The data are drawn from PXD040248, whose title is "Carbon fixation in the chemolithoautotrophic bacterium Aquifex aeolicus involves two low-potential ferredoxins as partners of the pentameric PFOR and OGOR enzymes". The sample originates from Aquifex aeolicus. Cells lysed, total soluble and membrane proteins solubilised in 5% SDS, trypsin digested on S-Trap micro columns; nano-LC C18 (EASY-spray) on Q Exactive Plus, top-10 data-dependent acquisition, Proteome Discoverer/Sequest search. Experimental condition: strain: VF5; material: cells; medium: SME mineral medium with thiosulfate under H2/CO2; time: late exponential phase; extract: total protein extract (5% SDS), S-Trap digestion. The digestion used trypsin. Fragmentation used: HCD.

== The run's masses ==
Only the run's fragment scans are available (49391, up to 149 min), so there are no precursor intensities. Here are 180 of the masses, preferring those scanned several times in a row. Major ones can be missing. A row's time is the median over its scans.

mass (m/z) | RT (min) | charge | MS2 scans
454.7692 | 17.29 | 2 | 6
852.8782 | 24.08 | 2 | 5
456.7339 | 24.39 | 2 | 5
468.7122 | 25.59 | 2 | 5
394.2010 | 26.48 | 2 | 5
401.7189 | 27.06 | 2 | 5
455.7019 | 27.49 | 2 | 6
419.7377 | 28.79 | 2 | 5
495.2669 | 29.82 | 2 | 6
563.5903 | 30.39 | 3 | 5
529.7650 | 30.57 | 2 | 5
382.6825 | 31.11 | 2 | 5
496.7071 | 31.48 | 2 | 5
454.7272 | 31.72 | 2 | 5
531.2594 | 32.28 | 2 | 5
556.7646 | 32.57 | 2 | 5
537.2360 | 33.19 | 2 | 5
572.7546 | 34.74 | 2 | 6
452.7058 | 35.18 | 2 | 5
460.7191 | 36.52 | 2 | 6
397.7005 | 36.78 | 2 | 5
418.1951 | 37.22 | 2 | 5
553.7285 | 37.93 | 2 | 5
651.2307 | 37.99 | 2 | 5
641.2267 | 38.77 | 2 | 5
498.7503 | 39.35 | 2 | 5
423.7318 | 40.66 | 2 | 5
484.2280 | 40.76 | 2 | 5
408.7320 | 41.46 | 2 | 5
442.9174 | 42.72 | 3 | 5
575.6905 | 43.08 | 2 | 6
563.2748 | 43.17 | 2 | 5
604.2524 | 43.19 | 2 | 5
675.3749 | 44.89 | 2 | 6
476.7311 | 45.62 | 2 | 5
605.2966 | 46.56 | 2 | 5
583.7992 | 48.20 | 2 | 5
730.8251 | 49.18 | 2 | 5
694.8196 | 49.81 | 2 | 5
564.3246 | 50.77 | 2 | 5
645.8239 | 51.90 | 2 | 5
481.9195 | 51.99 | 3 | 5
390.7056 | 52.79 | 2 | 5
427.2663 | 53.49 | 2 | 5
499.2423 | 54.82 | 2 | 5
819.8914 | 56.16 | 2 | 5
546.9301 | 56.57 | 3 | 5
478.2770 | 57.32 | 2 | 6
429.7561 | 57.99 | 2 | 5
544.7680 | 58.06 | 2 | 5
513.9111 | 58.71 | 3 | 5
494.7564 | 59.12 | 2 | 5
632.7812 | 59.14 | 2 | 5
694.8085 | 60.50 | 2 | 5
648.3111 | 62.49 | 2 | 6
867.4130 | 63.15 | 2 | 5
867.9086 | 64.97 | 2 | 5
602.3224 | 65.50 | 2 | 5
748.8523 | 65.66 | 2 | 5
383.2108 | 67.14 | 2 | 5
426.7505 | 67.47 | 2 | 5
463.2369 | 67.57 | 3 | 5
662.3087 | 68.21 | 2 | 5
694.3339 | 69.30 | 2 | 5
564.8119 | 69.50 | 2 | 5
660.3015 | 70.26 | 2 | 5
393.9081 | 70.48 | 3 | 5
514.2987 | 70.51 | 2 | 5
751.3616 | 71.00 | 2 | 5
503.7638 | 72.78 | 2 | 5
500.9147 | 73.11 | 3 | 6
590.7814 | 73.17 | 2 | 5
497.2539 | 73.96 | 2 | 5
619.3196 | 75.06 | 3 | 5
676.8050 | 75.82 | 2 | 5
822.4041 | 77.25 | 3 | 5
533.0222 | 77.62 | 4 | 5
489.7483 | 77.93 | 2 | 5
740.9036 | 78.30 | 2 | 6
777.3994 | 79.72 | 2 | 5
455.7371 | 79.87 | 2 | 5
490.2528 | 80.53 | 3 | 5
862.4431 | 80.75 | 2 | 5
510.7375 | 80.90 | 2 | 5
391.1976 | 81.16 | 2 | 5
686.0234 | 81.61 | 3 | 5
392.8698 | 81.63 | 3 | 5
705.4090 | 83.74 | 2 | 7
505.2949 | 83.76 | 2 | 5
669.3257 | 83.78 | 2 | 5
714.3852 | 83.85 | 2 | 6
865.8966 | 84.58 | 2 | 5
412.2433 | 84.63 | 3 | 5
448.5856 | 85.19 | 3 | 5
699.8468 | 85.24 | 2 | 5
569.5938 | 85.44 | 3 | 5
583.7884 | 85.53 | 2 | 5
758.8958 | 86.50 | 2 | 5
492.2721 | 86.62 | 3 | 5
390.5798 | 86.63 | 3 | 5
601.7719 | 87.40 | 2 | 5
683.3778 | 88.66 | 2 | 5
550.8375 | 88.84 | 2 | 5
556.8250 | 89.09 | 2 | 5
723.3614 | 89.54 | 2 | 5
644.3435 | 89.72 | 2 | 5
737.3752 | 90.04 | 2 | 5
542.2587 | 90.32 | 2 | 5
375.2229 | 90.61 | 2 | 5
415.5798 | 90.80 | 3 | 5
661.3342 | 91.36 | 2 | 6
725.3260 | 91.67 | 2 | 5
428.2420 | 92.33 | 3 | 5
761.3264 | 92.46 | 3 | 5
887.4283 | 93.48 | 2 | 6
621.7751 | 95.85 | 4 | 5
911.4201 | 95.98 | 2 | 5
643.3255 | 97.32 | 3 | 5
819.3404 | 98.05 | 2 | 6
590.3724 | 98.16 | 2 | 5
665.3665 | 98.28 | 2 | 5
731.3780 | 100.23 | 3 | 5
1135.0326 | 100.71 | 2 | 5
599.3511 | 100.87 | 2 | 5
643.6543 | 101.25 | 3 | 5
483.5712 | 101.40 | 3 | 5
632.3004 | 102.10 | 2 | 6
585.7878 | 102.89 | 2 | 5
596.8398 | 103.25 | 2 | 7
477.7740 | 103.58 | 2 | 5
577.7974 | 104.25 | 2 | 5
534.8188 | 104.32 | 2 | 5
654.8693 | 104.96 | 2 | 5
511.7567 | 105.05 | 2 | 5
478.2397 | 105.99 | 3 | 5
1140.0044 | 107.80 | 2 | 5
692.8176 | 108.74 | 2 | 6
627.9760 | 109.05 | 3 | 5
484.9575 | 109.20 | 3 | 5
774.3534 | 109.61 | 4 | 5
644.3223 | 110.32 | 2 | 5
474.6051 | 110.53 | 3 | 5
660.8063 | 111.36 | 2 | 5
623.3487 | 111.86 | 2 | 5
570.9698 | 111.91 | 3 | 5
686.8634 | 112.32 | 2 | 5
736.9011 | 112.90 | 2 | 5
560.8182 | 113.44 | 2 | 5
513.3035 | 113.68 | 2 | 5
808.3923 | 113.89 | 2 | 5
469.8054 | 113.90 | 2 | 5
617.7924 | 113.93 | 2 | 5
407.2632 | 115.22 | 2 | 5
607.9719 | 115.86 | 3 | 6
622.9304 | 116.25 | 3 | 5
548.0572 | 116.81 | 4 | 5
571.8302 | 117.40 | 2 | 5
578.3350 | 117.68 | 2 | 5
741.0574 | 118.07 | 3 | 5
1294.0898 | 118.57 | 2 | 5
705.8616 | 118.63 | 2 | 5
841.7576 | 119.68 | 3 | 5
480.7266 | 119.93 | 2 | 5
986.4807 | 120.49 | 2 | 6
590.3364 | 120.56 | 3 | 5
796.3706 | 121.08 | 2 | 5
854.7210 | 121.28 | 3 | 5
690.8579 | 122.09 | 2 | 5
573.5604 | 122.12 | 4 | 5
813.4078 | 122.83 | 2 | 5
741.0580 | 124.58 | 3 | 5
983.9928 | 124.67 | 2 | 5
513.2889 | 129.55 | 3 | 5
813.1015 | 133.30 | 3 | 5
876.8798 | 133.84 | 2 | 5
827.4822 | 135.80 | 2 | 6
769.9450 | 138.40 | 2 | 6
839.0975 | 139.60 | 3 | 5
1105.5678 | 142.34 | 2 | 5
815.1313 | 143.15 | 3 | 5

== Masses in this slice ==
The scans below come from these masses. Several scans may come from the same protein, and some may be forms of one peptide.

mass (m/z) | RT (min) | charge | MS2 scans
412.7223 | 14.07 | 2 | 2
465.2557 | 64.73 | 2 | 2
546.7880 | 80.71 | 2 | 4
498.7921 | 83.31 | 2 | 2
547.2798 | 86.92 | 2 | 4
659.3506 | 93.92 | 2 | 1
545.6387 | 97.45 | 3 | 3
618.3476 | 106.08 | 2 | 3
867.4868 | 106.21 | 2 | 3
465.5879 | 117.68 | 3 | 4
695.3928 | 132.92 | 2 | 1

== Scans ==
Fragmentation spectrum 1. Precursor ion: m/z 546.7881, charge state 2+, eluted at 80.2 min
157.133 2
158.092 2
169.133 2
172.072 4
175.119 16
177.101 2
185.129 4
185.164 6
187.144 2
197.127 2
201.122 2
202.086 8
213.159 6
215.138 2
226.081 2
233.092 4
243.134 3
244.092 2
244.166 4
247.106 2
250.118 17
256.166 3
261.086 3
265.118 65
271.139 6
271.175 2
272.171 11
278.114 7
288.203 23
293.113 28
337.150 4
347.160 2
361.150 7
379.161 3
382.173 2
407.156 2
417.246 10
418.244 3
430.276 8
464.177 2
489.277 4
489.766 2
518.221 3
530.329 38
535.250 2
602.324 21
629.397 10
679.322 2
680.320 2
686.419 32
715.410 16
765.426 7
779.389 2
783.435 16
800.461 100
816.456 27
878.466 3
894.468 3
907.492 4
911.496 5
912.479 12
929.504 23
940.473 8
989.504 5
Proposed peptides:
#1 YENGVLEIR	0.99
Source protein: Small heat shock protein (Class I) (hspC, O67316)
Fragment matches:
175.119 y1
288.203 y2
417.246 y3
530.329 y4
629.397 y5
686.419 y6
800.461 y7
929.504 y8
293.113 b2
407.156 b3
464.177 b4
158.092 y1-NH3
271.175 y2-NH3
783.435 y7-NH3
911.496 y8-H2O
912.479 y8-NH3
265.118 a2
379.161 a3
172.072 internal NG
185.164 internal VL-CO
213.159 internal VL
215.138 internal LE-CO
226.081 internal EN-H2O
243.134 internal LE
244.092 internal EN
271.139 internal NGV
Further peaks fit a co-eluting peptide: NYTIGDAIAR/2 at m/z 547.29, with b2 278.114, y4 430.276, y6 602.324, y7 715.410, y8 816.456

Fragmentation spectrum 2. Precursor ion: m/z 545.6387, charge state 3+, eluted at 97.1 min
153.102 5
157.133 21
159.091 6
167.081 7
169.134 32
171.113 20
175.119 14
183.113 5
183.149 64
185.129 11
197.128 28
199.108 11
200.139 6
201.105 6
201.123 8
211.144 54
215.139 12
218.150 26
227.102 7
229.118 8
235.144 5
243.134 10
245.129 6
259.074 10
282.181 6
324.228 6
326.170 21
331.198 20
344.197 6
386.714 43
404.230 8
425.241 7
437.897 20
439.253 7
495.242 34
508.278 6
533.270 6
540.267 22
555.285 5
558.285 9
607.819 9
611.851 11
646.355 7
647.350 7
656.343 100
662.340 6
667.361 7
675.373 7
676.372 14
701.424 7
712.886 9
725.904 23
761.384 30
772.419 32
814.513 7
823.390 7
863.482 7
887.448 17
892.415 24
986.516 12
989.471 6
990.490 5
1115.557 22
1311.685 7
Proposed peptides:
#1 IPLPVEVDPEKAEAK	0.99
Source protein: Small heat shock protein (Class I) (hspC, O67316)
Fragment matches:
218.150 y2
675.373 y6
772.419 y7
386.714 y7++
887.448 y8
986.516 y9
1115.557 y10
558.285 y10++
607.819 y11++
1311.685 y12
656.343 y12++
437.897 y12+++
712.886 y13++
211.144 b2
324.228 b3
863.482 b8
200.139 y2-H2O
201.123 y2-NH3
201.105 y4-NH3++
183.149 a2
169.134 internal PV-CO
197.128 internal PV
199.108 internal PE-CO
227.102 internal PE
229.118 internal VE
326.170 internal PVE
425.241 internal PVEV
439.253 internal LPVE
540.267 internal PVEVD

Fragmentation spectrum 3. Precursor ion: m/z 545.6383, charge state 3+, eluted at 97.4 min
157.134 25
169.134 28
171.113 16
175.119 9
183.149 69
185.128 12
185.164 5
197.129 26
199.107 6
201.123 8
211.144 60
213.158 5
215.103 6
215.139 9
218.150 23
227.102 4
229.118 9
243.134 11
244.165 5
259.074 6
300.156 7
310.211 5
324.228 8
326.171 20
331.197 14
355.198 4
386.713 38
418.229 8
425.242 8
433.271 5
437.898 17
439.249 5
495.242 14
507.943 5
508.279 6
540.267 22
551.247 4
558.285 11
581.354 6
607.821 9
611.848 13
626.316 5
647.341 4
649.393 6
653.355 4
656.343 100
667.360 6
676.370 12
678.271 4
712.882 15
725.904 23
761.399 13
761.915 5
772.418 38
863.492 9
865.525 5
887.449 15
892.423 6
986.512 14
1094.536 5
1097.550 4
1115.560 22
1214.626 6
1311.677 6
Same precursor as scan 2 and at about the same time. The peaks in common include that scan's y9, y10, y10++, y11++, y12, y12++, y12+++ and y13++.
Proposed peptides:
#1 IPLPVEVDPEKAEAK	0.99
Source protein: Small heat shock protein (Class I) (hspC, O67316)
Fragment matches:
218.150 y2
418.229 y4
772.418 y7
386.713 y7++
887.449 y8
986.512 y9
1115.560 y10
558.285 y10++
1214.626 y11
607.821 y11++
1311.677 y12
656.343 y12++
437.898 y12+++
712.882 y13++
507.943 y14+++
211.144 b2
324.228 b3
649.393 b6
863.492 b8
201.123 y2-NH3
1097.550 y10-H2O
647.341 y12-H2O++
183.149 a2
169.134 internal PV-CO
197.129 internal PV
199.107 internal PE-CO
215.103 internal VD
227.102 internal PE
229.118 internal VE
310.211 internal LPV
326.171 internal PVE
355.198 internal PEK
425.242 internal PVEV
540.267 internal PVEVD
626.316 internal PEKAEA
508.279 y14+++ 13C

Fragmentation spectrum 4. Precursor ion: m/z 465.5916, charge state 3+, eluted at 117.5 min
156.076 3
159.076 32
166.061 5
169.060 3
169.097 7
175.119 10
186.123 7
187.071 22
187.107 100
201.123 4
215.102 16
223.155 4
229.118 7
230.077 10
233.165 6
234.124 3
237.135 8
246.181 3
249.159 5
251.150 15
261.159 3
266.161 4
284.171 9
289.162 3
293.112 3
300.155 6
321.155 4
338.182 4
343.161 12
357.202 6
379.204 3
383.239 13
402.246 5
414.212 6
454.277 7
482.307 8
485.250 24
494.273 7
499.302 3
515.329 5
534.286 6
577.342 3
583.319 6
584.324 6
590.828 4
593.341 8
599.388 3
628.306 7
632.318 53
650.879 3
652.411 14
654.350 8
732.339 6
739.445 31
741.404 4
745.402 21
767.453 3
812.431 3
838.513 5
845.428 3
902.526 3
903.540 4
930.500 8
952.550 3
Proposed peptides:
#1 DVLDNVSGIVHVK	0.99
Source protein: Hemolysin homolog protein (hlyC, O67884)
Fragment matches:
246.181 y2
383.239 y3
482.307 y4
652.411 y6
739.445 y7
838.513 y8
952.550 y9
590.828 y11++
215.102 b2
187.107 a2
343.161 internal LDN
Further peaks fit a co-eluting peptide: DAGQSVFHLHLHLIGGR/4 at m/z 465.00, with y1 175.119, b2 187.071, y3 289.162, y4 402.246, y5 515.329, y8 902.526

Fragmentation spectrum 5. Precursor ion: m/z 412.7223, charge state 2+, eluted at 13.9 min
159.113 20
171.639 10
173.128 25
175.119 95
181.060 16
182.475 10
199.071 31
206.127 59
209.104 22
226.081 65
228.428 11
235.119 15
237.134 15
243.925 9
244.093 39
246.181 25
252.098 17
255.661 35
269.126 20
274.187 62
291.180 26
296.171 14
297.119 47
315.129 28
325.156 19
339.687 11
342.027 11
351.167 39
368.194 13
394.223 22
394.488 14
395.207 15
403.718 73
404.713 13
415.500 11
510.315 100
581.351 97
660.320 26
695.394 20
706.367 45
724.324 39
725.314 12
Proposed peptides:
#1 ENAVHVR	0.99
Source protein: Small heat shock protein (Class I) (hspC, O67316)
Fragment matches:
175.119 y1
274.187 y2
510.315 y4
255.661 y4++
581.351 y5
291.180 y5++
695.394 y6
244.093 b2
315.129 b3
394.223 y3-NH3
339.687 y6-NH3++
226.081 b2-H2O
297.119 b3-H2O
403.718 p-H2O++
237.134 internal VH

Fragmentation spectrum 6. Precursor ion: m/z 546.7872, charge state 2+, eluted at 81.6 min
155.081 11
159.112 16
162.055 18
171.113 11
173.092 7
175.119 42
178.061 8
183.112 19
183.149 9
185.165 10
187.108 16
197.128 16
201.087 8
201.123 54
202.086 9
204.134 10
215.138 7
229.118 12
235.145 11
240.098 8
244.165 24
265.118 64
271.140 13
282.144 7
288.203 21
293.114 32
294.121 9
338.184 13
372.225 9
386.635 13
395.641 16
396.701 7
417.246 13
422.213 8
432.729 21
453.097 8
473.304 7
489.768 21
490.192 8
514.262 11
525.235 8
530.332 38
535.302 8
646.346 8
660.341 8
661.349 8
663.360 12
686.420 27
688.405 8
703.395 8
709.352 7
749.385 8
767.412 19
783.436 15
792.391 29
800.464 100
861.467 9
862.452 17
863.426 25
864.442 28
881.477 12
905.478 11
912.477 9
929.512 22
The same precursor as scan 1. Shared peaks include scan 1's b2, y1, y2, y3, y4, y6, y7 and y8.
Proposed peptides:
#1 YENGVLEIR	0.99
Source protein: Small heat shock protein (Class I) (hspC, O67316)
Fragment matches:
175.119 y1
288.203 y2
417.246 y3
530.332 y4
686.420 y6
800.464 y7
929.512 y8
293.114 b2
783.436 y7-NH3
912.477 y8-NH3
265.118 a2
271.140 internal NGV

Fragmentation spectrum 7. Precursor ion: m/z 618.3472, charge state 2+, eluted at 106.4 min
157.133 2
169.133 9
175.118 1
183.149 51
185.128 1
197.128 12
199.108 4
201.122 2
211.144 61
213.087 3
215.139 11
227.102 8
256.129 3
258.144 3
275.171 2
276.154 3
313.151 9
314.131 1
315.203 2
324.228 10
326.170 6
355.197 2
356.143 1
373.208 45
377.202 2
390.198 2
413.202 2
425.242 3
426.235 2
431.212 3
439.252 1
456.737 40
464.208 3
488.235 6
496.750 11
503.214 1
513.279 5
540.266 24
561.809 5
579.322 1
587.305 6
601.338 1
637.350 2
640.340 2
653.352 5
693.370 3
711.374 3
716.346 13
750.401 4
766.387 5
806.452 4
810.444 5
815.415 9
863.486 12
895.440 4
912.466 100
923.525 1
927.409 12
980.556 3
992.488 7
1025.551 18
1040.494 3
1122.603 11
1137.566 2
Relative to scan 3, the neutral mass is about 399.21 Da lighter. The peaks in common include that scan's b2, b3 and b8. Moved by the same mass: scan 3's y7 to 373.208 (y3 here), y8 to 488.235 (y4 here), y9 to 587.305 (y5 here), y10 to 716.346 (y6 here), y11 to 815.415 (y7 here).
Proposed peptides:
#1 IPLPVEVDPEK	0.99
Source protein: Small heat shock protein (Class I) (hspC, O67316)
Fragment matches:
276.154 y2
373.208 y3
488.235 y4
587.305 y5
716.346 y6
815.415 y7
912.466 y8
456.737 y8++
1025.551 y9
513.279 y9++
1122.603 y10
561.809 y10++
211.144 b2
324.228 b3
863.486 b8
258.144 y2-H2O
355.197 y3-H2O
895.440 y8-NH3
183.149 a2
169.133 internal PV-CO
197.128 internal PV
199.108 internal PE-CO
213.087 internal DP
227.102 internal PE
326.170 internal PVE
425.242 internal PVEV
439.252 internal LPVE
540.266 internal PVEVD

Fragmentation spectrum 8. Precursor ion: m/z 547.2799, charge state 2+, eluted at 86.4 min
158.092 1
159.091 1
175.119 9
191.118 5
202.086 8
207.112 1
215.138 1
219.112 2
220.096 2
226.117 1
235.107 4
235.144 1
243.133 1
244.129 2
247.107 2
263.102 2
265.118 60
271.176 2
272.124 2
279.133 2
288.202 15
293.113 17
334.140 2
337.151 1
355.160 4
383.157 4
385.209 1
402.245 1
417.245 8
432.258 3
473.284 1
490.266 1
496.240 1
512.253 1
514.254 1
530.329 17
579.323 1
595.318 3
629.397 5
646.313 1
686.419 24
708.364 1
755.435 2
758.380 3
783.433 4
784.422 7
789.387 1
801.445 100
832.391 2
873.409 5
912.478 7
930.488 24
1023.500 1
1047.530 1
Against scan 1, the neutral mass is about 0.98 Da heavier. Shared peaks include scan 1's b2, y1, y2, y3, y4, y5 and y6. Moved by the same mass: scan 1's y7 to 801.445, y8 to 930.488.
Proposed peptides:
#1 YEN[Deamidated]GVLEIR	0.99
Source protein: Small heat shock protein (Class I) (hspC, O67316)
Fragment matches:
175.119 y1
288.202 y2
417.245 y3
530.329 y4
629.397 y5
686.419 y6
801.445 y7
930.488 y8
293.113 b2
158.092 y1-NH3
271.176 y2-NH3
783.433 y7-H2O
784.422 y7-NH3
912.478 y8-H2O
265.118 a2
215.138 internal LE-CO
243.133 internal LE
272.124 internal N[Deamidated]GV
385.209 internal N[Deamidated]GVL

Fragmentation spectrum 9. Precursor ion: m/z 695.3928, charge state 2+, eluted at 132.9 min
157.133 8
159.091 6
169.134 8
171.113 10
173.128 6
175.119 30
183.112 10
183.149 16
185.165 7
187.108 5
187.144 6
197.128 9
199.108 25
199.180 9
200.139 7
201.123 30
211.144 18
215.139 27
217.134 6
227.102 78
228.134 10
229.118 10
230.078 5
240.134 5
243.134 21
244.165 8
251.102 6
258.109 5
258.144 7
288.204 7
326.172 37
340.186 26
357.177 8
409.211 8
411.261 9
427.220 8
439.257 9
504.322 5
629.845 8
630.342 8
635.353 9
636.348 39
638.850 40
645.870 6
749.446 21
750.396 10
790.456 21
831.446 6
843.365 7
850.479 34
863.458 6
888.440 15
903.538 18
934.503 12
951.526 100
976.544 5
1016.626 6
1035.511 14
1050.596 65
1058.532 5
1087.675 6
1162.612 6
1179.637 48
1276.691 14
Proposed peptides:
#1 IPEVTTLSNFLR	0.99
Source protein: Hemolysin homolog protein (hlyC, O67884)
Fragment matches:
175.119 y1
288.204 y2
636.348 y5
850.479 y7
951.526 y8
1050.596 y9
1179.637 y10
1276.691 y11
638.850 y11++
211.144 b2
340.186 b3
439.257 b4
934.503 y8-NH3
1162.612 y10-NH3
629.845 y11-H2O++
630.342 y11-NH3++
183.149 a2
411.261 a4
173.128 internal VT-CO
183.112 internal VT-H2O
187.144 internal TL-CO
197.128 internal TL-H2O
199.108 internal PE-CO
201.123 internal VT
215.139 internal TL
227.102 internal PE
229.118 internal EV
326.172 internal PEV
427.220 internal PEVT

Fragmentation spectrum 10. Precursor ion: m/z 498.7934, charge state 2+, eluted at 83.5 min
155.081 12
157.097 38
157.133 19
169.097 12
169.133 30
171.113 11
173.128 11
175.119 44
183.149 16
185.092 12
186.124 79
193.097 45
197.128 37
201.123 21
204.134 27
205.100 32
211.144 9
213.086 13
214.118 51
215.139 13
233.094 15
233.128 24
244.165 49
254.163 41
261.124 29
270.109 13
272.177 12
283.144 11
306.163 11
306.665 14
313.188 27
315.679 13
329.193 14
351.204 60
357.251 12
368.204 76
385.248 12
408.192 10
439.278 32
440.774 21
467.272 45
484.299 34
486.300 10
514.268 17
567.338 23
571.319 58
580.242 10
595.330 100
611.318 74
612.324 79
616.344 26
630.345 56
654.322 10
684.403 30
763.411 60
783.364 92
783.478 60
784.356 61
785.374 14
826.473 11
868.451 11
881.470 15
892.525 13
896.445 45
Proposed peptides:
#1 NVVLPIADR	0.45
Source protein: Hemolysin homolog protein (hlyC, O67884), if the peptide is right
Fragment matches:
175.119 y1
571.319 y5
684.403 y6
783.478 y7
214.118 b2
313.188 b3
186.124 a2

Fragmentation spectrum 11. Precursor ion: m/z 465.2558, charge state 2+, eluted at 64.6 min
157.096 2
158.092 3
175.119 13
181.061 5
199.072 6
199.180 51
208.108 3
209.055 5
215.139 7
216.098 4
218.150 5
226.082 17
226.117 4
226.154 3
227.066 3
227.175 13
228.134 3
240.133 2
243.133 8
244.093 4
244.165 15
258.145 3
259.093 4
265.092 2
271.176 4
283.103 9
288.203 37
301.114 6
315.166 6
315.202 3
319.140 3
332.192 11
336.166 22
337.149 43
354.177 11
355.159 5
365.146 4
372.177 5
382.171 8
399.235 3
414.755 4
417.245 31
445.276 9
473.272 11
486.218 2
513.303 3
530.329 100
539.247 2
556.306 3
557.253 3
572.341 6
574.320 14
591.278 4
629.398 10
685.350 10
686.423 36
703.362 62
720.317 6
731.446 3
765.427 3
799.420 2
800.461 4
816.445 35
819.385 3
Compared with scan 6, the neutral mass is about 163.06 Da lighter. Recurring here: scan 6's y1, y2, y3, y4, y6 and y7.
Proposed peptides:
#1 ENGVLEIR	0.99
Source protein: Small heat shock protein (Class I) (hspC, O67316)
Fragment matches:
175.119 y1
288.203 y2
417.245 y3
530.329 y4
629.398 y5
315.202 y5++
686.423 y6
800.461 y7
244.093 b2
301.114 b3
158.092 y1-NH3
271.176 y2-NH3
399.235 y3-H2O
513.303 y4-NH3
226.082 b2-H2O
227.066 b2-NH3
283.103 b3-H2O
382.171 b4-H2O
216.098 a2
157.096 internal GV
215.139 internal LE-CO
243.133 internal LE

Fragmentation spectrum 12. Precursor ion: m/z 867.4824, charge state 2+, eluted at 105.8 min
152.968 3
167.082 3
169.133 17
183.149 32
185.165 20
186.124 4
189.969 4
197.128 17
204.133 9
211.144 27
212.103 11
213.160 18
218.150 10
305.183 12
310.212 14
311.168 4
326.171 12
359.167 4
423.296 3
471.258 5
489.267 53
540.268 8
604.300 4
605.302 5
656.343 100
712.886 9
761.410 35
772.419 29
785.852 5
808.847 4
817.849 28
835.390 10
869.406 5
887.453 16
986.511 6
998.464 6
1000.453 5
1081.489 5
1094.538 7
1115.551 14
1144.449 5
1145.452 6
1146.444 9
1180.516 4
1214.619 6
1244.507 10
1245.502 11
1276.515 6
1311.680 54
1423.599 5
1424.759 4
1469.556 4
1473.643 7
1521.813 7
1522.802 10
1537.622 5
Compared with scan 2, the neutral mass is about 99.06 Da heavier. The peaks in common include that scan's y2, y7, y8, y9, y10, y12, y12++ and y13++.
Proposed peptides:
#1 VIPLPVEVDPEKAEAK	0.90
Source protein: Small heat shock protein (Class I) (hspC, O67316)
Fragment matches:
218.150 y2
772.419 y7
887.453 y8
986.511 y9
1115.551 y10
1214.619 y11
1311.680 y12
656.343 y12++
1424.759 y13
712.886 y13++
1521.813 y14
761.410 y14++
213.160 b2
310.212 b3
423.296 b4
185.165 a2
169.133 internal PV-CO
183.149 internal IP-CO
197.128 internal PV
211.144 internal IP
326.171 internal PVE
540.268 internal PVEVD

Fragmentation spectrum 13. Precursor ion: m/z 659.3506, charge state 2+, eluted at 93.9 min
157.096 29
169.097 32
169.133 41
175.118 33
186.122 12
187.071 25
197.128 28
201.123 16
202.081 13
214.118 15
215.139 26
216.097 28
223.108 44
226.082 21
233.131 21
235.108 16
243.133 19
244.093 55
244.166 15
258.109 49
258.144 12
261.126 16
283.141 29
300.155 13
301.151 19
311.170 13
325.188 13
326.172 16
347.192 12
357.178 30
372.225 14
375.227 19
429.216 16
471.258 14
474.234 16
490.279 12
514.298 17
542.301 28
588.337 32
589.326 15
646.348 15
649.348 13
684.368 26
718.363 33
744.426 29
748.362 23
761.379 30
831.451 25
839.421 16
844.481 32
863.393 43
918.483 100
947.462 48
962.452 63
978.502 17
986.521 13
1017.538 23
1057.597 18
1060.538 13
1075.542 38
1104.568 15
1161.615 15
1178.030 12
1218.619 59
Proposed peptides:
#1 VGGSVSIEELAEK	0.99
Source protein: Hemolysin homolog protein (hlyC, O67884)
Fragment matches:
347.192 y3
589.326 y5
718.363 y6
831.451 y7
918.483 y8
1017.538 y9
1104.568 y10
1161.615 y11
1218.619 y12
157.096 b2
214.118 b3
301.151 b4
258.144 y2-H2O
283.141 b4-H2O
186.122 a3
202.081 internal GGS

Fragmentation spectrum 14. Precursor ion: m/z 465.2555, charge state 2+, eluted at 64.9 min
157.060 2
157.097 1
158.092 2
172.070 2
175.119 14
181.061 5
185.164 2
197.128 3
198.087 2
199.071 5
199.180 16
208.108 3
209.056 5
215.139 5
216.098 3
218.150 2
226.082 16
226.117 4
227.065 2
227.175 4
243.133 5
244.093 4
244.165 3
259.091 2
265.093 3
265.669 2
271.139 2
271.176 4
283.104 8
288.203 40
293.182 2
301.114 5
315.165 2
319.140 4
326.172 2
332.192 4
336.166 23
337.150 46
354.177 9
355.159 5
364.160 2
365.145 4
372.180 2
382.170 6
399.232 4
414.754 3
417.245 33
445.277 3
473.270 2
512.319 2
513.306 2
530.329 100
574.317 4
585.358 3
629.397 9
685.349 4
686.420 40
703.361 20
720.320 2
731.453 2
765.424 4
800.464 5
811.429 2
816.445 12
Same precursor as scan 11 and at about the same time. The peaks in common include scan 11's b3, y1, y2, y3, y4, y5, y6 and y7.
Proposed peptides:
#1 ENGVLEIR	0.99
Source protein: Small heat shock protein (Class I) (hspC, O67316)
Fragment matches:
175.119 y1
288.203 y2
417.245 y3
530.329 y4
265.669 y4++
629.397 y5
686.420 y6
800.464 y7
244.093 b2
301.114 b3
158.092 y1-NH3
271.176 y2-NH3
399.232 y3-H2O
512.319 y4-H2O
513.306 y4-NH3
226.082 b2-H2O
227.065 b2-NH3
283.104 b3-H2O
382.170 b4-H2O
216.098 a2
157.097 internal GV
172.070 internal NG
215.139 internal LE-CO
243.133 internal LE
271.139 internal NGV

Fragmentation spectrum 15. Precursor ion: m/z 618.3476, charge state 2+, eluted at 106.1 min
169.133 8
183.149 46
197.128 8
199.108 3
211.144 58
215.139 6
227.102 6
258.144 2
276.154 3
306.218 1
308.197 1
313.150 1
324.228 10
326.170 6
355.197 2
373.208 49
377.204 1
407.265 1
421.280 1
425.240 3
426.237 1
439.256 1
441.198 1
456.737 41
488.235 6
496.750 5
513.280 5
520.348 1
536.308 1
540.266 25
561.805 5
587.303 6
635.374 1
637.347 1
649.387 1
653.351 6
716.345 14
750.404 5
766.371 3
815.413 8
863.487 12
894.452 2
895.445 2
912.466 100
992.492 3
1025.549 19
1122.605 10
Same precursor as scan 7 and at about the same time. Recurring here: that scan's y6, y7, y8, y8++, y9, y9++, y10 and y10++.
Proposed peptides:
#1 IPLPVEVDPEK	0.99
Source protein: Small heat shock protein (Class I) (hspC, O67316)
Fragment matches:
276.154 y2
373.208 y3
488.235 y4
587.303 y5
716.345 y6
815.413 y7
912.466 y8
456.737 y8++
1025.549 y9
513.280 y9++
1122.605 y10
561.805 y10++
211.144 b2
324.228 b3
421.280 b4
520.348 b5
649.387 b6
863.487 b8
258.144 y2-H2O
355.197 y3-H2O
894.452 y8-H2O
895.445 y8-NH3
306.218 b3-H2O
183.149 a2
169.133 internal PV-CO
197.128 internal PV
199.108 internal PE-CO
227.102 internal PE
308.197 internal PLP
326.170 internal PVE
407.265 internal PLPV
425.240 internal PVEV
439.256 internal LPVE
441.198 internal EVDP
536.308 internal PLPVE
540.266 internal PVEVD
635.374 internal PLPVEV

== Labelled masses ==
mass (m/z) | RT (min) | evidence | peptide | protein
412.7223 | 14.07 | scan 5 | ENAVHVR | hspC
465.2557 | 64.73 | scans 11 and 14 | ENGVLEIR | hspC
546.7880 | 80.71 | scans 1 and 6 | YENGVLEIR | hspC
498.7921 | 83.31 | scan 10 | NVVLPIADR (only a guess) | hlyC, if the peptide is right
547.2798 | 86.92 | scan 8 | YEN[Deamidated]GVLEIR | hspC
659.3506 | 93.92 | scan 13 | VGGSVSIEELAEK | hlyC
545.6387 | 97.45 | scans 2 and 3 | IPLPVEVDPEKAEAK | hspC
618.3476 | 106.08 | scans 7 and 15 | IPLPVEVDPEK | hspC
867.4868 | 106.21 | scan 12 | VIPLPVEVDPEKAEAK | hspC
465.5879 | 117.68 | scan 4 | DVLDNVSGIVHVK | hlyC
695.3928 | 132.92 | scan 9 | IPEVTTLSNFLR | hlyC

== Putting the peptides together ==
- Scans 1, 2, 3, 5, 6, 7, 8, 11, 12, 14 and 15: 6 peptides of Small heat shock protein (Class I) (hspC, O67316). These scans cover residues 72-78 and 105-129 of its 144 residues.
- Scans 4, 9 and 13: 3 peptides of Hemolysin homolog protein (hlyC, O67884). These scans cover residues 244-256, 279-290 and 346-358 of its 422 residues. Scan 10 may belong here too.